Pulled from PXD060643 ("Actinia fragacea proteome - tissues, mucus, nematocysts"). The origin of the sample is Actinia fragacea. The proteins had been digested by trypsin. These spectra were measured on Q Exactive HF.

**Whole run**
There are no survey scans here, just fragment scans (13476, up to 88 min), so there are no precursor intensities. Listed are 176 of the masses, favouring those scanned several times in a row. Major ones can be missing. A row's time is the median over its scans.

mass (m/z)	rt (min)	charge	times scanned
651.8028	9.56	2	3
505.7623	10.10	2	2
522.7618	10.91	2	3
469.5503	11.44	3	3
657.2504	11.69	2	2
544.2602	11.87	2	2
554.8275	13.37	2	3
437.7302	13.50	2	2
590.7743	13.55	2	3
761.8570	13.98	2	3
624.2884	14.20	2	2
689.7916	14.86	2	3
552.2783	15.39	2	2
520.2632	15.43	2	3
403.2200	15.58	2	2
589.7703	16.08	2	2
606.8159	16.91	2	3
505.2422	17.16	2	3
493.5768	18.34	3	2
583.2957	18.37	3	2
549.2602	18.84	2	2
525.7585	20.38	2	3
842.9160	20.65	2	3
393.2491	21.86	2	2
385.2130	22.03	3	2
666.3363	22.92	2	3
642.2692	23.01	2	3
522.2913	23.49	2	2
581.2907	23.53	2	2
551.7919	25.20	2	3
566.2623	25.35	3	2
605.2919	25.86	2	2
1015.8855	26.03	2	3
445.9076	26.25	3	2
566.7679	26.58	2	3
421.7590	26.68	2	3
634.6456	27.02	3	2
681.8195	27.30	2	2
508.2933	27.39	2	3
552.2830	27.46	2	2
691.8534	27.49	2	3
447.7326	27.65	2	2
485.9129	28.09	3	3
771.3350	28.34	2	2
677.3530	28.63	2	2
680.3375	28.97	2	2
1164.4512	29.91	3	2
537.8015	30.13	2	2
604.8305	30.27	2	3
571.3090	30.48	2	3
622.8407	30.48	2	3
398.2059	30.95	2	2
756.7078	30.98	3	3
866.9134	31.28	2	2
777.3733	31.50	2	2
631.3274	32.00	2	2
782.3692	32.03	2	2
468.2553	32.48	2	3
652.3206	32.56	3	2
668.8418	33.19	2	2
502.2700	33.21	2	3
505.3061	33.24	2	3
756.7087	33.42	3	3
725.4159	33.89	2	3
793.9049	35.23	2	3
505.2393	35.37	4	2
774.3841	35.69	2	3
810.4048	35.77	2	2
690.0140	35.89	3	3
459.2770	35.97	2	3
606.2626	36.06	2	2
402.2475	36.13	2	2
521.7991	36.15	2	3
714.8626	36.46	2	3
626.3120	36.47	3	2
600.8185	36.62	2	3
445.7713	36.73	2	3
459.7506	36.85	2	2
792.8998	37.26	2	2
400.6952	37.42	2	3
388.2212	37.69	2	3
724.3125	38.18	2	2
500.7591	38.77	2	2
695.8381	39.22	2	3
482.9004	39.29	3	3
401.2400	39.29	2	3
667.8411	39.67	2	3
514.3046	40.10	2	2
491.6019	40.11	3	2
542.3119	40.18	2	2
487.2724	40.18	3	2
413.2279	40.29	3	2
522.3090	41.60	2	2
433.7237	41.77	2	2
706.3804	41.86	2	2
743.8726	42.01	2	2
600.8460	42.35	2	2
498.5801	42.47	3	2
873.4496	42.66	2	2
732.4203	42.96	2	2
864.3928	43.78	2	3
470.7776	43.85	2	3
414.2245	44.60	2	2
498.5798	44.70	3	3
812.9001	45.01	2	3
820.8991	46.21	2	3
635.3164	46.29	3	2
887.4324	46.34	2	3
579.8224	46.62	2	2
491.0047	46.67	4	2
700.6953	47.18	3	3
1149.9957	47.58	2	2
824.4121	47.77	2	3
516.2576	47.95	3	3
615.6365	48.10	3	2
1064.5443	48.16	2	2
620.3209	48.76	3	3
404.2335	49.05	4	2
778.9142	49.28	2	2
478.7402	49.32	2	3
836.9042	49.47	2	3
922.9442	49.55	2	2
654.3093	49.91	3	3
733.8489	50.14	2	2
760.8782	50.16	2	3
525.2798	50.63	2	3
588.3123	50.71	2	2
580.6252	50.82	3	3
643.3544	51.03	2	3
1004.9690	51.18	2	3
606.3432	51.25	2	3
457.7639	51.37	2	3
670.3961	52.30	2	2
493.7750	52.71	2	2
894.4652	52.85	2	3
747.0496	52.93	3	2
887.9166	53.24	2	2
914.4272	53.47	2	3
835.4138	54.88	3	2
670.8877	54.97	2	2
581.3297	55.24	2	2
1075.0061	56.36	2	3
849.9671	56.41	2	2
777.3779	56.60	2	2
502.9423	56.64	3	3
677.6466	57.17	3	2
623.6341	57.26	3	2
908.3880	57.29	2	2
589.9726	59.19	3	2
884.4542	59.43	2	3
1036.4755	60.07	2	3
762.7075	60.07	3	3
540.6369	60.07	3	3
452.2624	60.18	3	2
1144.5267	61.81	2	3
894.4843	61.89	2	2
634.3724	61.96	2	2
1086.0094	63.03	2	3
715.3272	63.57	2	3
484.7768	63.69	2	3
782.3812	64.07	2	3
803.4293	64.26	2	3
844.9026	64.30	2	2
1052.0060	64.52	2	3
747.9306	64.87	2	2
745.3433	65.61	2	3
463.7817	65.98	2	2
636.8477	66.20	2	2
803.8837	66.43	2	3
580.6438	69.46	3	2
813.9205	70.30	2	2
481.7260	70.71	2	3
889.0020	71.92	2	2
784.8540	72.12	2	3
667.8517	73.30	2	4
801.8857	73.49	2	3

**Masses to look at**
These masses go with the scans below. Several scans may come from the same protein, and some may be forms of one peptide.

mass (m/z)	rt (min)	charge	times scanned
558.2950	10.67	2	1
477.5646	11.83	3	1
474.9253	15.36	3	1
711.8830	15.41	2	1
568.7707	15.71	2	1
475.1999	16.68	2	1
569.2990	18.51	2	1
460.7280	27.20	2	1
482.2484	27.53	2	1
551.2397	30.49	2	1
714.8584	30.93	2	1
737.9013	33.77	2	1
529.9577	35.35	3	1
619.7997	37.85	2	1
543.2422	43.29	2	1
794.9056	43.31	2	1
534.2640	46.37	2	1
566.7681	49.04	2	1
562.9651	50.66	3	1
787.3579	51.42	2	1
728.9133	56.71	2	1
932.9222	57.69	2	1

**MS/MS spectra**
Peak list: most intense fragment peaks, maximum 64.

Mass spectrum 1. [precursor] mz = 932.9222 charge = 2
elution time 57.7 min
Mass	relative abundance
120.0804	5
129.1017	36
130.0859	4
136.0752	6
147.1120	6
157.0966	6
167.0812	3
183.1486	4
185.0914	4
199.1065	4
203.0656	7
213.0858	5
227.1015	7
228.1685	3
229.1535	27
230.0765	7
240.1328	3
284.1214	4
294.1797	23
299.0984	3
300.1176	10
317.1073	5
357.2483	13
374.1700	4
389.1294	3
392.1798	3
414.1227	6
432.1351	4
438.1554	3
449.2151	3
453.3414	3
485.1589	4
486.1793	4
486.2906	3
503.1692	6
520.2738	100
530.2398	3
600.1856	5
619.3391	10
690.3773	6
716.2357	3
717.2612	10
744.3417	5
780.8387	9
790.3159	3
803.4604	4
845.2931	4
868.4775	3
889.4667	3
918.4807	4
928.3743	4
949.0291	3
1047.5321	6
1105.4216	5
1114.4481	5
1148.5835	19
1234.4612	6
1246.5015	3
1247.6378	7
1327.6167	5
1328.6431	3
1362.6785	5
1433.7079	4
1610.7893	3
Ion assignments: y1 = 147.1120; y2 = 294.1797; y4 = 520.2738; y5 = 619.3391; y6 = 690.3773; y7 = 803.4604; y8 = 918.4807; y9 = 1047.5321; y10 = 1148.5835; y11 = 1247.6378; y12 = 1362.6785; y13 = 1433.7079; b3 = 230.0765; b4 = 317.1073; b5 = 432.1351; b6 = 503.1692; b8 = 717.2612; b13 = 1246.5015; y1-H2O = 129.1017; y1-NH3 = 130.0859; b4-H2O = 299.0984; b5-H2O = 414.1227; b6-H2O = 485.1589; b7-H2O = 600.1856; int(PE-CO) = 199.1065; int(DS) = 203.0656; int(PE) = 227.1015; int(PEF) = 374.1700; int(DSDA) = 389.1294; immonium F = 120.0804
Candidate: GGDSDADVTEDLAVPEFK [99%]
Source protein: Cilia- and flagella-associated protein 74-like (LOC116290529, A0A6P8HAG3, Actinia tenebrosa)

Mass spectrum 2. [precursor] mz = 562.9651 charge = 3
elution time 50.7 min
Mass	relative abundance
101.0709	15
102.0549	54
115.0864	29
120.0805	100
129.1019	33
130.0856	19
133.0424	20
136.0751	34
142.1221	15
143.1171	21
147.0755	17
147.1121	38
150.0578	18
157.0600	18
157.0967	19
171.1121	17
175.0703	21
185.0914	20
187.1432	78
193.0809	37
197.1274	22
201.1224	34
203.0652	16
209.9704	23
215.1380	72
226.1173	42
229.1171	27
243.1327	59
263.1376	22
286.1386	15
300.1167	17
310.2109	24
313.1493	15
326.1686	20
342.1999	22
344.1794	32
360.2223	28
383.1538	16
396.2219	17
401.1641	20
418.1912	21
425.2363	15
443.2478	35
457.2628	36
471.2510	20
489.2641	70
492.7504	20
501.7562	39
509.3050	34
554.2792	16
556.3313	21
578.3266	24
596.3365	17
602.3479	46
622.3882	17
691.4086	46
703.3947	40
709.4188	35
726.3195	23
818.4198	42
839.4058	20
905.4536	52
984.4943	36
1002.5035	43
Ion assignments: y1 = 147.1121; y3 = 360.2223; y4 = 489.2641; y5 = 602.3479; y6 = 703.3947; y7 = 818.4198; y8 = 905.4536; y9 = 1002.5035; y9^2 = 501.7562; b2 = 215.1380; b4 = 457.2628; b5 = 556.3313; y1-H2O = 129.1019; y1-NH3 = 130.0856; y4-H2O = 471.2510; y9-H2O^2 = 492.7504; b2-H2O = 197.1274; b3-H2O = 310.2109; a2 = 187.1432; int(PSD) = 300.1167; int(VEP) = 326.1686; int(LEV) = 342.1999; int(TLE) = 344.1794; int(PSDT) = 401.1641; int(TLEV) = 443.2478; immonium E = 102.0549
Candidate: ITLEVEPSDTIENVK [99%]
Source protein: Ubiquitin-ribosomal protein eS31 fusion protein (LOC116302103, A0A6P8IJS6, Actinia tenebrosa)

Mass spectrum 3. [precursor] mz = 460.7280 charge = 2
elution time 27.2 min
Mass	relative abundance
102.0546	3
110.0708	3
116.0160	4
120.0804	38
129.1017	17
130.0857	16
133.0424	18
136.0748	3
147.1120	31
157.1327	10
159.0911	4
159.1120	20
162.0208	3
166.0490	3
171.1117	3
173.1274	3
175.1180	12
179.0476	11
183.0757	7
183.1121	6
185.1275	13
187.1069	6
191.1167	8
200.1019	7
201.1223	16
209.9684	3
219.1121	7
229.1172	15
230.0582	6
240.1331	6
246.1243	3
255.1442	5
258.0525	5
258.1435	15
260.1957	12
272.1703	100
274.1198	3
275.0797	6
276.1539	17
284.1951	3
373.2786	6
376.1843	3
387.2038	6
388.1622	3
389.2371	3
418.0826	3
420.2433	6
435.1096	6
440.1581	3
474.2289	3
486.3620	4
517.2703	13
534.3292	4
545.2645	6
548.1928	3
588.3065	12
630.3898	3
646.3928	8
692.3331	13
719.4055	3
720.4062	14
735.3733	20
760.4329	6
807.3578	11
Ion assignments: y1 = 175.1180; y2 = 272.1703; y4 = 474.2289; y5 = 545.2645; y6 = 692.3331; y7 = 807.3578; b2 = 229.1172; b3 = 376.1843; y2-NH3 = 255.1442; a2 = 201.1223; immonium F = 120.0804
Candidate: IDFASDPR [99%]
Source protein: Fasciclin-2-like isoform X1 (LOC116302270, A0A6P8ILU3, Actinia tenebrosa)

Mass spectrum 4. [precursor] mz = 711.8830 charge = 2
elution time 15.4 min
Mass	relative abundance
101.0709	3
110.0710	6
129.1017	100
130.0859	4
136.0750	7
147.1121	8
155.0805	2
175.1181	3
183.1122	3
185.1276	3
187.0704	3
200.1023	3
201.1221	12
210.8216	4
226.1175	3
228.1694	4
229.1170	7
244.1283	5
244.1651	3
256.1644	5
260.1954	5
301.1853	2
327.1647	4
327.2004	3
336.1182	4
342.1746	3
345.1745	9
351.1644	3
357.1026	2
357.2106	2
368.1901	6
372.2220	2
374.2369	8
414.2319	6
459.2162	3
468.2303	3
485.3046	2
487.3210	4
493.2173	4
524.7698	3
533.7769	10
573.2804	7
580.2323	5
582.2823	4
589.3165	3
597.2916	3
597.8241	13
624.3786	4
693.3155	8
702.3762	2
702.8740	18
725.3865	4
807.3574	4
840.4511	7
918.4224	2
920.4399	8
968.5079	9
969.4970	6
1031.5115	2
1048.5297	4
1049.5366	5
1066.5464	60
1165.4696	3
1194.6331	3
Ion assignments: y1 = 147.1121; y2 = 260.1954; y3 = 374.2369; y4 = 487.3210; y5 = 624.3786; y7 = 840.4511; y8 = 969.4970; y9 = 1066.5464; y9^2 = 533.7769; y10 = 1194.6331; y10^2 = 597.8241; b2 = 229.1170; b3 = 357.2106; b10^2 = 582.2823; y1-H2O = 129.1017; y1-NH3 = 130.0859; y9-H2O = 1048.5297; y9-H2O^2 = 524.7698; y10-NH3^2 = 589.3165; b8-H2O = 918.4224; b9-H2O = 1031.5115; b10-H2O^2 = 573.2804; a2 = 201.1221; prec-H2O^2 = 702.8740; int(VK) = 228.1694; int(PESEH) = 580.2323; int(PESEHI) = 693.3155; immonium H = 110.0710; y9-H2O iso1 = 1049.5366
Candidate: EVKPESEHINLK [99%]
Source protein: Small ubiquitin-related modifier (LOC116302933, A0A6P8IMG7, Actinia tenebrosa)

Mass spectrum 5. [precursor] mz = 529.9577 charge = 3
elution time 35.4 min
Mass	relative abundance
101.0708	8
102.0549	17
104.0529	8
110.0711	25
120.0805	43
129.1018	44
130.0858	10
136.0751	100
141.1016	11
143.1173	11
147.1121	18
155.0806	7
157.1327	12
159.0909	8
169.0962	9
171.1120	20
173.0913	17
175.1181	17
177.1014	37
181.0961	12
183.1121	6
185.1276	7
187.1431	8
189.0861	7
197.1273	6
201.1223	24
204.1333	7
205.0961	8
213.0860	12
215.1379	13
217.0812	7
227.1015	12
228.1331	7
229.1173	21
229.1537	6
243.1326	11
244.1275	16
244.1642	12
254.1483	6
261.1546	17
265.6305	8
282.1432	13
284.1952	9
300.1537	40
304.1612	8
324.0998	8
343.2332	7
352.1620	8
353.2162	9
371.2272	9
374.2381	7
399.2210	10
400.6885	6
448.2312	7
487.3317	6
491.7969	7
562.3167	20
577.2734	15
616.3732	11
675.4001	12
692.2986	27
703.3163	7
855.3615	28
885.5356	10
Ion assignments: y1 = 147.1121; y2 = 204.1333; y3 = 261.1546; y4 = 374.2381; y6 = 562.3167; y7 = 675.4001; y9 = 885.5356; y10^2 = 491.7969; b2 = 324.0998; b6 = 703.3163; b6^2 = 352.1620; b7^2 = 400.6885; y1-H2O = 129.1018; y1-NH3 = 130.0858; y3-NH3 = 244.1275; int(IGG) = 228.1331; immonium Y = 136.0751
Candidate: YC(cam)KPGPPLISTIGGK [99%]
Source protein: Fasciclin-2-like isoform X1 (LOC116302270, A0A6P8ILU3, Actinia tenebrosa)

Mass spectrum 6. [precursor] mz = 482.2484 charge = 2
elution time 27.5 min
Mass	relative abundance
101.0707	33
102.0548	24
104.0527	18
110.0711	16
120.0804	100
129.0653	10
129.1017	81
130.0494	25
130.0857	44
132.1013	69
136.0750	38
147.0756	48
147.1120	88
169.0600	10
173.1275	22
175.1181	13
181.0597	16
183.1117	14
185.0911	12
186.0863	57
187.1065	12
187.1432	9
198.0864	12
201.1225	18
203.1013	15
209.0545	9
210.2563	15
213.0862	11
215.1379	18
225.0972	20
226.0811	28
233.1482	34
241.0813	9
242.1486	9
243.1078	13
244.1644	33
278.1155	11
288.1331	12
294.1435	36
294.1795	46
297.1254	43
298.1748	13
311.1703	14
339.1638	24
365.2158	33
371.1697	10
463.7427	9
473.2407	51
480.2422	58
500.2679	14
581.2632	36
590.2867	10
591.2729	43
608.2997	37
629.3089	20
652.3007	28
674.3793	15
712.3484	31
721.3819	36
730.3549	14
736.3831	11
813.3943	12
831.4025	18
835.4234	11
Ion assignments: y1 = 147.1120; y2 = 294.1795; y3 = 365.2158; y4 = 480.2422; y5 = 608.2997; y6 = 721.3819; y7 = 835.4234; b2 = 243.1078; y1-H2O = 129.1017; y1-NH3 = 130.0857; y5-H2O = 590.2867; y5-NH3 = 591.2729; b2-H2O = 225.0972; b2-NH3 = 226.0811; b3-NH3 = 339.1638; b5-H2O = 581.2632; b6-H2O = 652.3007; a1 = 101.0707; prec-H2O^2 = 473.2407; int(LQ) = 242.1486; immonium F = 120.0804
Candidate: QNLQDAFK [99%]
Source protein: Uncharacterized protein LOC116300823 (LOC116300823, A0A6P8IFX5, Actinia tenebrosa)

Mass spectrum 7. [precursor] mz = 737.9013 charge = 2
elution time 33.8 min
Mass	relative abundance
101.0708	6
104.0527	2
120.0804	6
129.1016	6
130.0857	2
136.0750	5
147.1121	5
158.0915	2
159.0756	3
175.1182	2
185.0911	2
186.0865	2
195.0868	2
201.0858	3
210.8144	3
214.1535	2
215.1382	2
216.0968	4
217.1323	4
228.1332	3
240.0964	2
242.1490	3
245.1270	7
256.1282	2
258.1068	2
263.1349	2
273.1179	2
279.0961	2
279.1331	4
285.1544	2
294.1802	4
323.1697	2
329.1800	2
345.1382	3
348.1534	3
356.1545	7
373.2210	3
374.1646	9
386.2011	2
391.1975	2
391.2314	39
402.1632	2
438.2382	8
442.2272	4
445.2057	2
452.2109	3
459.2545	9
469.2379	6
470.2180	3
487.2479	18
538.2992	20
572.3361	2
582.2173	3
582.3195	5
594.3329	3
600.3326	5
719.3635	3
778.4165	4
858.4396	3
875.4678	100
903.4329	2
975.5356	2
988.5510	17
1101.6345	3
Ion assignments: y1 = 175.1182; y6 = 594.3329; y8 = 778.4165; y9 = 875.4678; y9^2 = 438.2382; y10 = 988.5510; y11 = 1101.6345; b2 = 159.0756; b4 = 374.1646; b5 = 487.2479; b6 = 600.3326; y1-NH3 = 158.0915; y9-NH3 = 858.4396; b4-H2O = 356.1545; b5-H2O = 469.2379; b5-NH3 = 470.2180; b6-H2O = 582.3195; a5 = 459.2545; a6 = 572.3361; int(PS) = 185.0911; int(QI-CO) = 214.1535; int(SQ) = 216.0968; int(QI) = 242.1490; int(GSQ) = 273.1179; int(PGPA) = 323.1697; int(SQI) = 329.1800; int(GSQI) = 386.2011; immonium Q = 101.0708
Candidate: TGSQIIPPSPGPAPR [99%]
Source protein: Myoferlin-like isoform X1 (LOC116291256, A0A6P8HCV5, Actinia tenebrosa)

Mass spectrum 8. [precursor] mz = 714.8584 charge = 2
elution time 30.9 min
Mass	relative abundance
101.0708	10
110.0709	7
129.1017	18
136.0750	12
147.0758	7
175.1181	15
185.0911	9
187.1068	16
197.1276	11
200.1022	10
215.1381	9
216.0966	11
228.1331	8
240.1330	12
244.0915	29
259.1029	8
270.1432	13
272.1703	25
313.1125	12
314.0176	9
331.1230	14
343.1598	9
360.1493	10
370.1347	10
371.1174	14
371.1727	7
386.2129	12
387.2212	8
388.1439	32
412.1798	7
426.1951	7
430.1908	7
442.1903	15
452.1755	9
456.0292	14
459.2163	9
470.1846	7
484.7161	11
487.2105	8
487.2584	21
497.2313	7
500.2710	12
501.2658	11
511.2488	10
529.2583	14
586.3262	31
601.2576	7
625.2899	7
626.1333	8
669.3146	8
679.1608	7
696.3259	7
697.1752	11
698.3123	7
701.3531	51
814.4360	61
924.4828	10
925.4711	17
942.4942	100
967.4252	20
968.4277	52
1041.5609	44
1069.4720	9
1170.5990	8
Ion assignments: y1 = 175.1181; y2 = 272.1703; y3 = 386.2129; y4 = 487.2584; y5 = 586.3262; y6 = 701.3531; y7 = 814.4360; y8 = 942.4942; y9 = 1041.5609; y10 = 1170.5990; b3 = 259.1029; b4 = 388.1439; b5 = 487.2105; y8-H2O = 924.4828; y8-NH3 = 925.4711; b4-H2O = 370.1347; b4-NH3 = 371.1174; b5-NH3 = 470.1846; a4 = 360.1493; a5 = 459.2163; int(TN) = 216.0966; int(VQ) = 228.1331; int(NE) = 244.0915; int(SNE-H2O) = 313.1125; int(SNE) = 331.1230; int(NEV) = 343.1598; int(SNEV) = 430.1908; immonium Q = 101.0708
Candidate: GSNEVQLDVTNPR [99%]
Source protein: Fasciclin-2-like isoform X1 (LOC116302270, A0A6P8ILU3, Actinia tenebrosa)

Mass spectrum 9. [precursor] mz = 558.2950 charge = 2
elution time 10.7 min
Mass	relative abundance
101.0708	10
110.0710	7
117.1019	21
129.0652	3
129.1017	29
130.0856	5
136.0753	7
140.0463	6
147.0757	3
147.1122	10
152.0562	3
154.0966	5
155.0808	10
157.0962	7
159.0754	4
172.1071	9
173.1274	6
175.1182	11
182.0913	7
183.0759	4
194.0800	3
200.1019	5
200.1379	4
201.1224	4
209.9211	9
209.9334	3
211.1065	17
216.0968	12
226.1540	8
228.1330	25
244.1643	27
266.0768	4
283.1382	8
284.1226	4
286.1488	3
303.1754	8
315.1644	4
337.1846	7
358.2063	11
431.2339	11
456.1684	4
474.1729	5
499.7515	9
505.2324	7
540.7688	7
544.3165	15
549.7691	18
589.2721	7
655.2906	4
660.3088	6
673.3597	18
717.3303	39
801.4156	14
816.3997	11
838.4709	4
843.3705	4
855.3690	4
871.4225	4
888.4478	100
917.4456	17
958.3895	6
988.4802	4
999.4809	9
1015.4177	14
Ion assignments: y1 = 175.1182; y2 = 303.1754; y3 = 431.2339; y4 = 544.3165; y5 = 673.3597; y5^2 = 337.1846; y6 = 801.4156; y7 = 888.4478; b2 = 228.1330; b3 = 315.1644; y2-NH3 = 286.1488; y7-NH3 = 871.4225; y8-NH3 = 999.4809; y8-H2O^2 = 499.7515; b2-NH3 = 211.1065; a2 = 200.1379; immonium Q = 101.0708
Candidate: VQSQELQQR [99%]
Source protein: MICOS complex subunit MIC60 (LOC116307369, A0A6P8J1K4, Actinia tenebrosa)

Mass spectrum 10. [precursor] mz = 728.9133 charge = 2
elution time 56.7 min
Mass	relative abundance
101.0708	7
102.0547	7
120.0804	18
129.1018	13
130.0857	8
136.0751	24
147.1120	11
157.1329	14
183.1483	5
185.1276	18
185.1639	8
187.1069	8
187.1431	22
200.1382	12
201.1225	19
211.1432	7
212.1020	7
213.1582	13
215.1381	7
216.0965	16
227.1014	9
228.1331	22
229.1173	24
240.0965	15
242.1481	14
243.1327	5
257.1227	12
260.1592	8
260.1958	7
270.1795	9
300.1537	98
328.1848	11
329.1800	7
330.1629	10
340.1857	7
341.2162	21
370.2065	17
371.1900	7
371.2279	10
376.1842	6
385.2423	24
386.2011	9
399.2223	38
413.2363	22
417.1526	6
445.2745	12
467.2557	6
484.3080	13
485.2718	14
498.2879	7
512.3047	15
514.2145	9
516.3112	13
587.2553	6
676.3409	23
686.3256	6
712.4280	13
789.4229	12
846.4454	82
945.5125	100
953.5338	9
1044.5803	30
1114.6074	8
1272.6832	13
Ion assignments: -
Candidate: no reliable match

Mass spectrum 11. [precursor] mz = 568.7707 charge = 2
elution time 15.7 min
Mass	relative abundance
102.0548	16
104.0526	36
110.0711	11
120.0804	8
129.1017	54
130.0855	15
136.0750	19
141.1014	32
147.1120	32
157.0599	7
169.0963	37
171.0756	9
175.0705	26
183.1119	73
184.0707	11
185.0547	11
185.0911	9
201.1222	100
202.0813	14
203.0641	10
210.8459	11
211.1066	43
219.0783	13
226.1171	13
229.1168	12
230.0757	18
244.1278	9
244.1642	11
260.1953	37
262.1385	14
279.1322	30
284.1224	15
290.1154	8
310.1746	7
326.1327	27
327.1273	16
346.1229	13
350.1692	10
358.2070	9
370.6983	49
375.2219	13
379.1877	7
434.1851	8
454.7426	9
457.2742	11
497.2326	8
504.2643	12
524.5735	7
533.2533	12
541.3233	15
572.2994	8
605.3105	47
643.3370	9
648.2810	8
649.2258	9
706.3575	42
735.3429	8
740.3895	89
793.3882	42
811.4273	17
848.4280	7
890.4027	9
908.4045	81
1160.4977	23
Ion assignments: y1 = 147.1120; y2 = 260.1953; y3 = 375.2219; y4 = 504.2643; y5 = 605.3105; y6 = 706.3575; y7 = 793.3882; b2 = 229.1168; y1-H2O = 129.1017; y1-NH3 = 130.0855; y8-H2O = 890.4027; b2-H2O = 211.1066; b3-H2O = 326.1327; a1 = 102.0548; a2 = 201.1222; int(TED) = 346.1229
Candidate: EVDSTTEDIK [99%]
Source protein: MICOS complex subunit MIC60 (LOC116307369, A0A6P8J1K4, Actinia tenebrosa)
Probably mixed in: NDPAPADVNPK, 2+, precursor 569.28. Ions: b2 = 230.0757; y2 = 244.1642; b3 = 327.1273; y3 = 358.2070; y4 = 457.2742; y5 = 572.2994; y6 = 643.3370; y7 = 740.3895; y8 = 811.4273

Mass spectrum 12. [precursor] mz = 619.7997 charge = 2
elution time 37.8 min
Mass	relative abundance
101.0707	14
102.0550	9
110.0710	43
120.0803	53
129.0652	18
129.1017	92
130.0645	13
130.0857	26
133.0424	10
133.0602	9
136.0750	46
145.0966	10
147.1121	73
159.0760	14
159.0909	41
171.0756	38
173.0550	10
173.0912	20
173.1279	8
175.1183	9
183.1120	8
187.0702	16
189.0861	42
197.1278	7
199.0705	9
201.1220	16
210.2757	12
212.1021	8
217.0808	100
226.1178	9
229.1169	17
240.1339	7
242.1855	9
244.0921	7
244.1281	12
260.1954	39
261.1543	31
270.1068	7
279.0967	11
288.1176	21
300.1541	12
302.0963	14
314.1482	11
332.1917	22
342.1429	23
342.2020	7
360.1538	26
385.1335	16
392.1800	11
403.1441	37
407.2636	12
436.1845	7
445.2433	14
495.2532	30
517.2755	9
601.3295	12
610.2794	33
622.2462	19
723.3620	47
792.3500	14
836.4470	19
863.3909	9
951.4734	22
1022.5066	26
Ion assignments: y1 = 147.1121; y2 = 261.1543; y3 = 332.1917; y4 = 495.2532; y5 = 610.2794; y6 = 723.3620; y7 = 836.4470; y8 = 951.4734; y9 = 1022.5066; b2 = 217.0808; b3 = 288.1176; b4 = 403.1441; y1-H2O = 129.1017; y1-NH3 = 130.0857; y2-NH3 = 244.1281; b2-H2O = 199.0705; b3-H2O = 270.1068; b4-H2O = 385.1335; a2 = 189.0861; int(DA-CO) = 159.0760; int(DA) = 187.0702; int(DI-CO) = 201.1220; int(DI) = 229.1169; int(DY) = 279.0967; int(ADI) = 300.1541; int(DAD) = 302.0963; int(DII) = 342.2020; int(IDY) = 392.1800; immonium Y = 136.0750
Candidate: TDADIIDYANK [99%]
Source protein: Uncharacterized protein LOC116300823 (LOC116300823, A0A6P8IFX5, Actinia tenebrosa)

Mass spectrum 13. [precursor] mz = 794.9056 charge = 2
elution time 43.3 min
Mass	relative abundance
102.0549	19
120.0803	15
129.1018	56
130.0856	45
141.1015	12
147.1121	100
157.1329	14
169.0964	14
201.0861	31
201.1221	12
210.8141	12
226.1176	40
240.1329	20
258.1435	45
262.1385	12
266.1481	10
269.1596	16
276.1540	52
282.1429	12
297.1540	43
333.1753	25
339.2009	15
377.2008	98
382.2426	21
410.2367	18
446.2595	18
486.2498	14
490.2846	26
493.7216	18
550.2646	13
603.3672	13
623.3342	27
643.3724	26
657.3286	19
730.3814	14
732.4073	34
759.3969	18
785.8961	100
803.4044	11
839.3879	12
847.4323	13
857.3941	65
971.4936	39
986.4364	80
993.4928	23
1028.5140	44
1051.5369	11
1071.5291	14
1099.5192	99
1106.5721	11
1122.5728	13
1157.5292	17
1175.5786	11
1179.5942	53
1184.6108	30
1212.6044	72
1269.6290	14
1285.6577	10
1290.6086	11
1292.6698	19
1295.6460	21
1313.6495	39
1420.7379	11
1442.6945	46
Ion assignments: -
Candidate: unknown

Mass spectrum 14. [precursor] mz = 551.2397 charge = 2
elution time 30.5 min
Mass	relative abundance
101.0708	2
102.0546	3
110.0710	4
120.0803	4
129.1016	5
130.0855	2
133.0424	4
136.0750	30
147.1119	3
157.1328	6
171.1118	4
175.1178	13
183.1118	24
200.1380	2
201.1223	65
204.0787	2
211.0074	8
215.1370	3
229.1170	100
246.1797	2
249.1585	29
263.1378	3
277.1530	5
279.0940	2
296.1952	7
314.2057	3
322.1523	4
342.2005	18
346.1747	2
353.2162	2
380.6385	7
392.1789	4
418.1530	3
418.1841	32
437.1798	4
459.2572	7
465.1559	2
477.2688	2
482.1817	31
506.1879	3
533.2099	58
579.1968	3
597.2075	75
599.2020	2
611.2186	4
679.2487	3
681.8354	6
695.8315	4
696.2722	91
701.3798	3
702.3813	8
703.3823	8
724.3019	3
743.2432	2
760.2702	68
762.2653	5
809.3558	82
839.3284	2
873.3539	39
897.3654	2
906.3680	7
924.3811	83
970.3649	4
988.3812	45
Ion assignments: y1 = 175.1178; y2 = 322.1523; y3 = 482.1817; y4 = 597.2075; y5 = 760.2702; y5^2 = 380.6385; y6 = 873.3539; y6^2 = 437.1798; y7 = 988.3812; b2 = 229.1170; b3 = 342.2005; y3-CH4SO = 418.1841; y3-NH3 = 465.1559; y4-CH4SO = 533.2099; y4-H2O = 579.1968; y5-CH4SO = 696.2722; y5-NH3 = 743.2432; y6-CH4SO = 809.3558; y7-CH4SO = 924.3811; y7-H2O = 970.3649; a2 = 201.1223; a3 = 314.2057; int(LY-CO) = 249.1585; int(LY) = 277.1530; int(YD) = 279.0940; int(DLY) = 392.1789; immonium C(cam) = 133.0424; immonium Y = 136.0750
Candidate: IDLYDC(cam)M(ox)R [99%]
Source protein: Uncharacterized protein LOC116303925 (LOC116303925, A0A6P8IT01, Actinia tenebrosa)

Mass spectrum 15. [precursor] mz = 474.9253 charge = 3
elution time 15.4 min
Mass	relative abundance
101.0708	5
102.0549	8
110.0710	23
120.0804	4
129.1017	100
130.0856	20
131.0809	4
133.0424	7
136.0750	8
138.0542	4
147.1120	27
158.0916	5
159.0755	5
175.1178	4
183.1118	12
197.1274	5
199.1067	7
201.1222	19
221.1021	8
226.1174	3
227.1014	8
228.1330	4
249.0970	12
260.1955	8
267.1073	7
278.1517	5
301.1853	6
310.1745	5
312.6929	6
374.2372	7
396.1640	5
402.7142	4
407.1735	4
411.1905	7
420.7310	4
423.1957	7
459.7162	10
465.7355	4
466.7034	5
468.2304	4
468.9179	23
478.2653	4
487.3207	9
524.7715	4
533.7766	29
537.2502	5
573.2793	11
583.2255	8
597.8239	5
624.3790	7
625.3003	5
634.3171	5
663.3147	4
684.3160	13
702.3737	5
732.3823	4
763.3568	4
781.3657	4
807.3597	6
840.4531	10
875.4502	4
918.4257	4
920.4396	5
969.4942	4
Same neutral mass as scan 4, in a different charge state and at about the same time. Shared peaks include that scan's y2, y3, y4, y5, y7, y8, y9^2 and y10^2.
Ion assignments: y1 = 147.1120; y2 = 260.1955; y3 = 374.2372; y4 = 487.3207; y5 = 624.3790; y5^2 = 312.6929; y7 = 840.4531; y7^2 = 420.7310; y8 = 969.4942; y9^2 = 533.7766; y10^2 = 597.8239; y1-H2O = 129.1017; y1-NH3 = 130.0856; y9-H2O^2 = 524.7715; b7-H2O = 781.3657; b8-H2O = 918.4257; b8-H2O^2 = 459.7162; b10-H2O^2 = 573.2793; a1 = 102.0549; a2 = 201.1222; prec-H2O^3 = 468.9179; int(PE-CO) = 199.1067; int(PE) = 227.1014; int(IN) = 228.1330; int(EH-H2O) = 249.0970; int(EH) = 267.1073; immonium H = 110.0710
Candidate: EVKPESEHINLK [99%]
Source protein: Small ubiquitin-related modifier (LOC116302933, A0A6P8IMG7, Actinia tenebrosa)

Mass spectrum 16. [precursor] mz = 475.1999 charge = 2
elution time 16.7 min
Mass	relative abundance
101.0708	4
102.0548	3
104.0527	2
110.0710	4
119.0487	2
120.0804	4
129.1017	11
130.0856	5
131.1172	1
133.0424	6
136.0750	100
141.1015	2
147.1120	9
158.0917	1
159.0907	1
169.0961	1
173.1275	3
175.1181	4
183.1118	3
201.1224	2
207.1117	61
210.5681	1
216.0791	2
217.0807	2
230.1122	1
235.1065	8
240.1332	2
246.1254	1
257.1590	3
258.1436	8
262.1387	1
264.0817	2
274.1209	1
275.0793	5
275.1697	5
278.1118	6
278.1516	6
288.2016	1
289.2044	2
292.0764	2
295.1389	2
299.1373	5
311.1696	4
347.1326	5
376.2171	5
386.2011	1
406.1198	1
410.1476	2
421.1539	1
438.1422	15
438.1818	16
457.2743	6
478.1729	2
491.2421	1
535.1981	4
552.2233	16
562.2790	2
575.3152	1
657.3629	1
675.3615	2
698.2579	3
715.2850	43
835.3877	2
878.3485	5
Ion assignments: y1 = 147.1120; y2 = 278.1516; y3 = 438.1818; y4 = 552.2233; y5 = 715.2850; y6 = 878.3485; b2 = 235.1065; y1-H2O = 129.1017; y1-NH3 = 130.0856; y3-NH3 = 421.1539; y4-NH3 = 535.1981; y5-NH3 = 698.2579; a2 = 207.1117; int(C(cam)M-CO) = 264.0817; int(NC(cam)) = 275.0793; int(YN) = 278.1118; int(C(cam)M) = 292.0764; int(NC(cam)M) = 406.1198; int(YNC(cam)) = 438.1422; immonium M = 104.0527; immonium C(cam) = 133.0424; immonium Y = 136.0750
Candidate: AYYNC(cam)MK [99%]
Source protein: Uncharacterized protein LOC116303925 (LOC116303925, A0A6P8IT01, Actinia tenebrosa)

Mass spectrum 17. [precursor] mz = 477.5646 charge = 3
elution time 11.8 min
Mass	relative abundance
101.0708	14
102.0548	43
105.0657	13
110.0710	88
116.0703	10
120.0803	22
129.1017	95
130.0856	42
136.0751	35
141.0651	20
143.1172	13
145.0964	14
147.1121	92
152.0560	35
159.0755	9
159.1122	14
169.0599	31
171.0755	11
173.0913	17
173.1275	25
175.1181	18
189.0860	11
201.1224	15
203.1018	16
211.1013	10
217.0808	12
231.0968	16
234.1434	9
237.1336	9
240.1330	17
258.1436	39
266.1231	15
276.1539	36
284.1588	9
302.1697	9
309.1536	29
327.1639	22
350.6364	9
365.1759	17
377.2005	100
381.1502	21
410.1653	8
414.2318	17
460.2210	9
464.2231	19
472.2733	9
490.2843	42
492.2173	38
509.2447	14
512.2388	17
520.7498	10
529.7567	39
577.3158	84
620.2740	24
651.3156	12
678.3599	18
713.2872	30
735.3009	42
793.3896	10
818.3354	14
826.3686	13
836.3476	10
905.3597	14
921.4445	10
Ion assignments: y1 = 147.1121; y2 = 276.1539; y3 = 377.2005; y4 = 490.2843; y5 = 577.3158; y6 = 678.3599; y7 = 793.3896; y8 = 921.4445; y9^2 = 529.7567; y12^2 = 651.3156; y1-H2O = 129.1017; y1-NH3 = 130.0856; y2-H2O = 258.1436; y4-H2O = 472.2733; y4-NH3^2 = 237.1336; y9-H2O^2 = 520.7498; b2-H2O = 169.0599; b5-H2O = 492.2173; b6-H2O = 620.2740; b7-H2O = 735.3009; b8-H2O = 836.3476; a1 = 102.0548; a2 = 159.0755; int(TS-H2O) = 171.0755; int(SL-CO) = 173.1275; int(TS) = 189.0860; int(SL) = 201.1224; int(TE-CO) = 203.1018; int(DT) = 217.0808; int(TE) = 231.0968; int(HQ) = 266.1231; int(TSL-H2O) = 284.1588; int(TSL) = 302.1697; int(HQD) = 381.1502; immonium Q = 101.0708; immonium H = 110.0710
Candidate: EGSVHQDTSLTEK [99%]
Source protein: MICOS complex subunit MIC60 (LOC116307369, A0A6P8J1K4, Actinia tenebrosa)

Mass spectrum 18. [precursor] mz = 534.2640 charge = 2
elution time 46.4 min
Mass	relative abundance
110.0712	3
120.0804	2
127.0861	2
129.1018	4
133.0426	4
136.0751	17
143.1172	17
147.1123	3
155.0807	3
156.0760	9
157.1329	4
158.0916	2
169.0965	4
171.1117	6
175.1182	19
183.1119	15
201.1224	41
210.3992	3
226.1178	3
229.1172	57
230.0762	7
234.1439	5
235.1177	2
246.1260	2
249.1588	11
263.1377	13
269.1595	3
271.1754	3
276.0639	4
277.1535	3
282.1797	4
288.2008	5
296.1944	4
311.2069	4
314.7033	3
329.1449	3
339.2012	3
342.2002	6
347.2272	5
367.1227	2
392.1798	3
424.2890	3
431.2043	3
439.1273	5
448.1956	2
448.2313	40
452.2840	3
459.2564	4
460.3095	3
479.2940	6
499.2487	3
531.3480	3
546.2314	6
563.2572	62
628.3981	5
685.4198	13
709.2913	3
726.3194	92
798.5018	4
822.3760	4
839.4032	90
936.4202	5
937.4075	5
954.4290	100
Ion assignments: y1 = 175.1182; y2 = 288.2008; y3 = 448.2313; y4 = 563.2572; y5 = 726.3194; y6 = 839.4032; y7 = 954.4290; b2 = 229.1172; b3 = 342.2002; y1-NH3 = 158.0916; y2-NH3 = 271.1754; y3-NH3 = 431.2043; y4-NH3 = 546.2314; y5-NH3 = 709.2913; y6-NH3 = 822.3760; y7-H2O = 936.4202; y7-NH3 = 937.4075; a2 = 201.1224; int(LY-CO) = 249.1588; int(DC(cam)) = 276.0639; int(LY) = 277.1535; int(DLY) = 392.1798; int(YDC(cam)) = 439.1273; immonium C(cam) = 133.0426; immonium Y = 136.0751
Candidate: IDLYDC(cam)IR [85%] / IDLYDC(cam)LR [15%]
Leucine and isoleucine cannot be told apart here.
Source protein: Uncharacterized protein LOC116303925 (LOC116303925, A0A6P8IT01, Actinia tenebrosa)

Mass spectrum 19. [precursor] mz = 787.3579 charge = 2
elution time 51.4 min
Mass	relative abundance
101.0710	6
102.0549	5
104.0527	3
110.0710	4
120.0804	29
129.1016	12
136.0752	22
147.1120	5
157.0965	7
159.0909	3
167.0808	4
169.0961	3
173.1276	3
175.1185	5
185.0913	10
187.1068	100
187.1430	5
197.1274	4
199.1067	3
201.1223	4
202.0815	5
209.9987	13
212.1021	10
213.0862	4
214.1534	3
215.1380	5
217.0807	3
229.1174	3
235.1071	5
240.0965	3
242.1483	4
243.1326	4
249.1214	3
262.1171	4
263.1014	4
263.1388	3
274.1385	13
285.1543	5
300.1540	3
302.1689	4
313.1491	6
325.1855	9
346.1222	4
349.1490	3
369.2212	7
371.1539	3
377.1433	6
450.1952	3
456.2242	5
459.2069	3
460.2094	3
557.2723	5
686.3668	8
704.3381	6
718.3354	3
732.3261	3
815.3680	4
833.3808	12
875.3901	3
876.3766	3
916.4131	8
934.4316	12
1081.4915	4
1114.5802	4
Ion assignments: -
Candidate: unassigned

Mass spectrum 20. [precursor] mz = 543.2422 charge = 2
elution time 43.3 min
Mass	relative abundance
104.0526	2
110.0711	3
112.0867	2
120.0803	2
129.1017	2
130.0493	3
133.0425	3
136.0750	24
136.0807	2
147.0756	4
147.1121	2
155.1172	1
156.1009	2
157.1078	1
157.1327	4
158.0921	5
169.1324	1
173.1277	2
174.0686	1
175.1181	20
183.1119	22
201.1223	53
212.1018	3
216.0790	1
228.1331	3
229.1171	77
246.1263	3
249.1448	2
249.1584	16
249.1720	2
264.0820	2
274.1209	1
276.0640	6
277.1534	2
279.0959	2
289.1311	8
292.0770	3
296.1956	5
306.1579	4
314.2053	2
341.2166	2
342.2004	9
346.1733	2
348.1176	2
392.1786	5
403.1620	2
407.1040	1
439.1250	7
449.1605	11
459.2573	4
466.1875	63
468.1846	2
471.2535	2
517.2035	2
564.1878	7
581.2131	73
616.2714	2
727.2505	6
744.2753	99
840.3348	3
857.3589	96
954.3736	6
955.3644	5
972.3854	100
Against scan 14, this peptide measures about 15.99 Da lighter. Shared peaks include that scan's b2, b3 and y1. Moved by the same mass: scan 14's y2 to 306.1579, y3 to 466.1875, y4 to 581.2131, y5 to 744.2753, y6 to 857.3589.
Ion assignments: y1 = 175.1181; y2 = 306.1579; y3 = 466.1875; y4 = 581.2131; y5 = 744.2753; y6 = 857.3589; y7 = 972.3854; b2 = 229.1171; b3 = 342.2004; y1-H2O = 157.1078; y1-NH3 = 158.0921; y2-NH3 = 289.1311; y3-NH3 = 449.1605; y4-NH3 = 564.1878; y5-NH3 = 727.2505; y6-NH3 = 840.3348; y7-H2O = 954.3736; y7-NH3 = 955.3644; a2 = 201.1223; a3 = 314.2053; int(LY-CO) = 249.1584; int(C(cam)M-CO) = 264.0820; int(DC(cam)) = 276.0640; int(LY) = 277.1534; int(YD) = 279.0959; int(C(cam)M) = 292.0770; int(DLY) = 392.1786; int(DC(cam)M) = 407.1040; int(YDC(cam)) = 439.1250; immonium M = 104.0526; immonium R-NH3 = 112.0867; immonium C(cam) = 133.0425; immonium Y = 136.0750
Candidate: IDLYDC(cam)MR [99%]
Source protein: Uncharacterized protein LOC116303925 (LOC116303925, A0A6P8IT01, Actinia tenebrosa)

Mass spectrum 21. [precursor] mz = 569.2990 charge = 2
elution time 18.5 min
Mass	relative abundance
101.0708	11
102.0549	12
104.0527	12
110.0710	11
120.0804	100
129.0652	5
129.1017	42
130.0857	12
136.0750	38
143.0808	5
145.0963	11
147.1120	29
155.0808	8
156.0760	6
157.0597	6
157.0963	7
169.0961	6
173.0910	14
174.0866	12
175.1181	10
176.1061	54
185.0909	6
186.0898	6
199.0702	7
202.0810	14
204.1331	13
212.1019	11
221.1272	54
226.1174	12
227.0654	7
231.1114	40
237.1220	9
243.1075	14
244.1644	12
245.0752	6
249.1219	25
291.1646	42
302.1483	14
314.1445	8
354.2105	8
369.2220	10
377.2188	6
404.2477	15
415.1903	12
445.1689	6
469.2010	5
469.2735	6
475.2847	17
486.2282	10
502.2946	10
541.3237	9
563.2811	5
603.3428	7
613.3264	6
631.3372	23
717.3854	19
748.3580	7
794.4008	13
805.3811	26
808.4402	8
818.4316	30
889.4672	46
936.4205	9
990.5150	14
Ion assignments: -
Candidate: unknown

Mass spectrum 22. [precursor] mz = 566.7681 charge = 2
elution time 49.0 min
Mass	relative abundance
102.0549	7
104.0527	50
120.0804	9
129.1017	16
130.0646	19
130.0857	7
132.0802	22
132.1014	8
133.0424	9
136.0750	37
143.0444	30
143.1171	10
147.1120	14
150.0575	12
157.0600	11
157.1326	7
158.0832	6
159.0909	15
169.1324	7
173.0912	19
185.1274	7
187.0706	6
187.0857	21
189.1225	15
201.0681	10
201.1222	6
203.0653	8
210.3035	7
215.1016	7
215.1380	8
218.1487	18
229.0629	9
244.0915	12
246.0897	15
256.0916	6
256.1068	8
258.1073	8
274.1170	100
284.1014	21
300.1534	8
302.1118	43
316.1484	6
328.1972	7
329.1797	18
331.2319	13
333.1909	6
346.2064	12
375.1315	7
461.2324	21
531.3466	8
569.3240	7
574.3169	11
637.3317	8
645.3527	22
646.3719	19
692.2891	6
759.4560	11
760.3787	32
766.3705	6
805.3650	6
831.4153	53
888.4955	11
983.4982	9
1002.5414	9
Ion assignments: y1 = 147.1120; y2 = 218.1487; y3 = 346.2064; y4 = 461.2324; y5 = 574.3169; y6 = 645.3527; y7 = 760.3787; y8 = 831.4153; b2 = 302.1118; y1-H2O = 129.1017; y1-NH3 = 130.0857; y2-NH3 = 201.1222; y3-H2O = 328.1972; y3-NH3 = 329.1797; b2-H2O = 284.1014; a2 = 274.1170; int(AL-CO) = 157.1326; int(AL) = 185.1274; int(AD) = 187.0706; int(DQ) = 244.0915; int(ADA) = 258.1073; int(DAL) = 300.1534; immonium W = 159.0909
Candidate: DWADALDQAK [99%]
Source protein: Uncharacterized protein LOC116300823 (LOC116300823, A0A6P8IFX5, Actinia tenebrosa)

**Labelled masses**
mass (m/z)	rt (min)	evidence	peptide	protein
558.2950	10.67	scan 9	VQSQELQQR	MICOS complex subunit MIC60 (A0A6P8J1K4)
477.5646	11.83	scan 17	EGSVHQDTSLTEK	MICOS complex subunit MIC60 (A0A6P8J1K4)
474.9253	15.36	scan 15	EVKPESEHINLK	Small ubiquitin-related modifier (A0A6P8IMG7)
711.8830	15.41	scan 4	EVKPESEHINLK	Small ubiquitin-related modifier (A0A6P8IMG7)
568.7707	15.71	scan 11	EVDSTTEDIK	MICOS complex subunit MIC60 (A0A6P8J1K4)
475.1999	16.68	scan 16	AYYNC(cam)MK	Uncharacterized protein LOC116303925 (A0A6P8IT01)
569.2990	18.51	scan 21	unknown	-
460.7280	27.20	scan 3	IDFASDPR	Fasciclin-2-like isoform X1 (A0A6P8ILU3)
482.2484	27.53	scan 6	QNLQDAFK	Uncharacterized protein LOC116300823 (A0A6P8IFX5)
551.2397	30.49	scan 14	IDLYDC(cam)M(ox)R	Uncharacterized protein LOC116303925 (A0A6P8IT01)
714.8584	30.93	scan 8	GSNEVQLDVTNPR	Fasciclin-2-like isoform X1 (A0A6P8ILU3)
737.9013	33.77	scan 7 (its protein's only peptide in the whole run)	TGSQIIPPSPGPAPR	Myoferlin-like isoform X1 (A0A6P8HCV5) (rests on one peptide)
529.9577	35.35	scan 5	YC(cam)KPGPPLISTIGGK	Fasciclin-2-like isoform X1 (A0A6P8ILU3)
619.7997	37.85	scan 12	TDADIIDYANK	Uncharacterized protein LOC116300823 (A0A6P8IFX5)
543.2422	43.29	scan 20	IDLYDC(cam)MR	Uncharacterized protein LOC116303925 (A0A6P8IT01)
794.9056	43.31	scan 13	unknown	-
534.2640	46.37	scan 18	IDLYDC(cam)IR	Uncharacterized protein LOC116303925 (A0A6P8IT01)
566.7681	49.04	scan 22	DWADALDQAK	Uncharacterized protein LOC116300823 (A0A6P8IFX5)
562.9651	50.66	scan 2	ITLEVEPSDTIENVK	Ubiquitin-ribosomal protein eS31 fusion protein (A0A6P8IJS6)
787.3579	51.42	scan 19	unknown	-
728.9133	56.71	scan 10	unknown	-
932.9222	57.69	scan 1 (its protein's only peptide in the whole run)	GGDSDADVTEDLAVPEFK	Cilia- and flagella-associated protein 74-like (A0A6P8HAG3) (rests on one peptide)

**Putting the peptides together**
- Scans 3, 5 and 8: 3 peptides of Fasciclin-2-like isoform X1 (LOC116302270, A0A6P8ILU3, Actinia tenebrosa). These scans cover residues 163-170, 256-268 and 590-604 of its 831 residues.
- Scans 6, 12 and 22: 3 peptides of Uncharacterized protein LOC116300823 (LOC116300823, A0A6P8IFX5, Actinia tenebrosa). These scans cover residues 74-84, 326-335 and 349-356 of its 364 residues.
- Scans 9, 11 and 17: 3 peptides of MICOS complex subunit MIC60 (LOC116307369, A0A6P8J1K4, Actinia tenebrosa). These scans cover residues 272-281, 286-298 and 580-588 of its 823 residues.
- Scans 14, 16, 18 and 20: 3 peptides of Uncharacterized protein LOC116303925 (LOC116303925, A0A6P8IT01, Actinia tenebrosa). These scans cover residues 45-52, 64-70 and 139-146 of its 313 residues.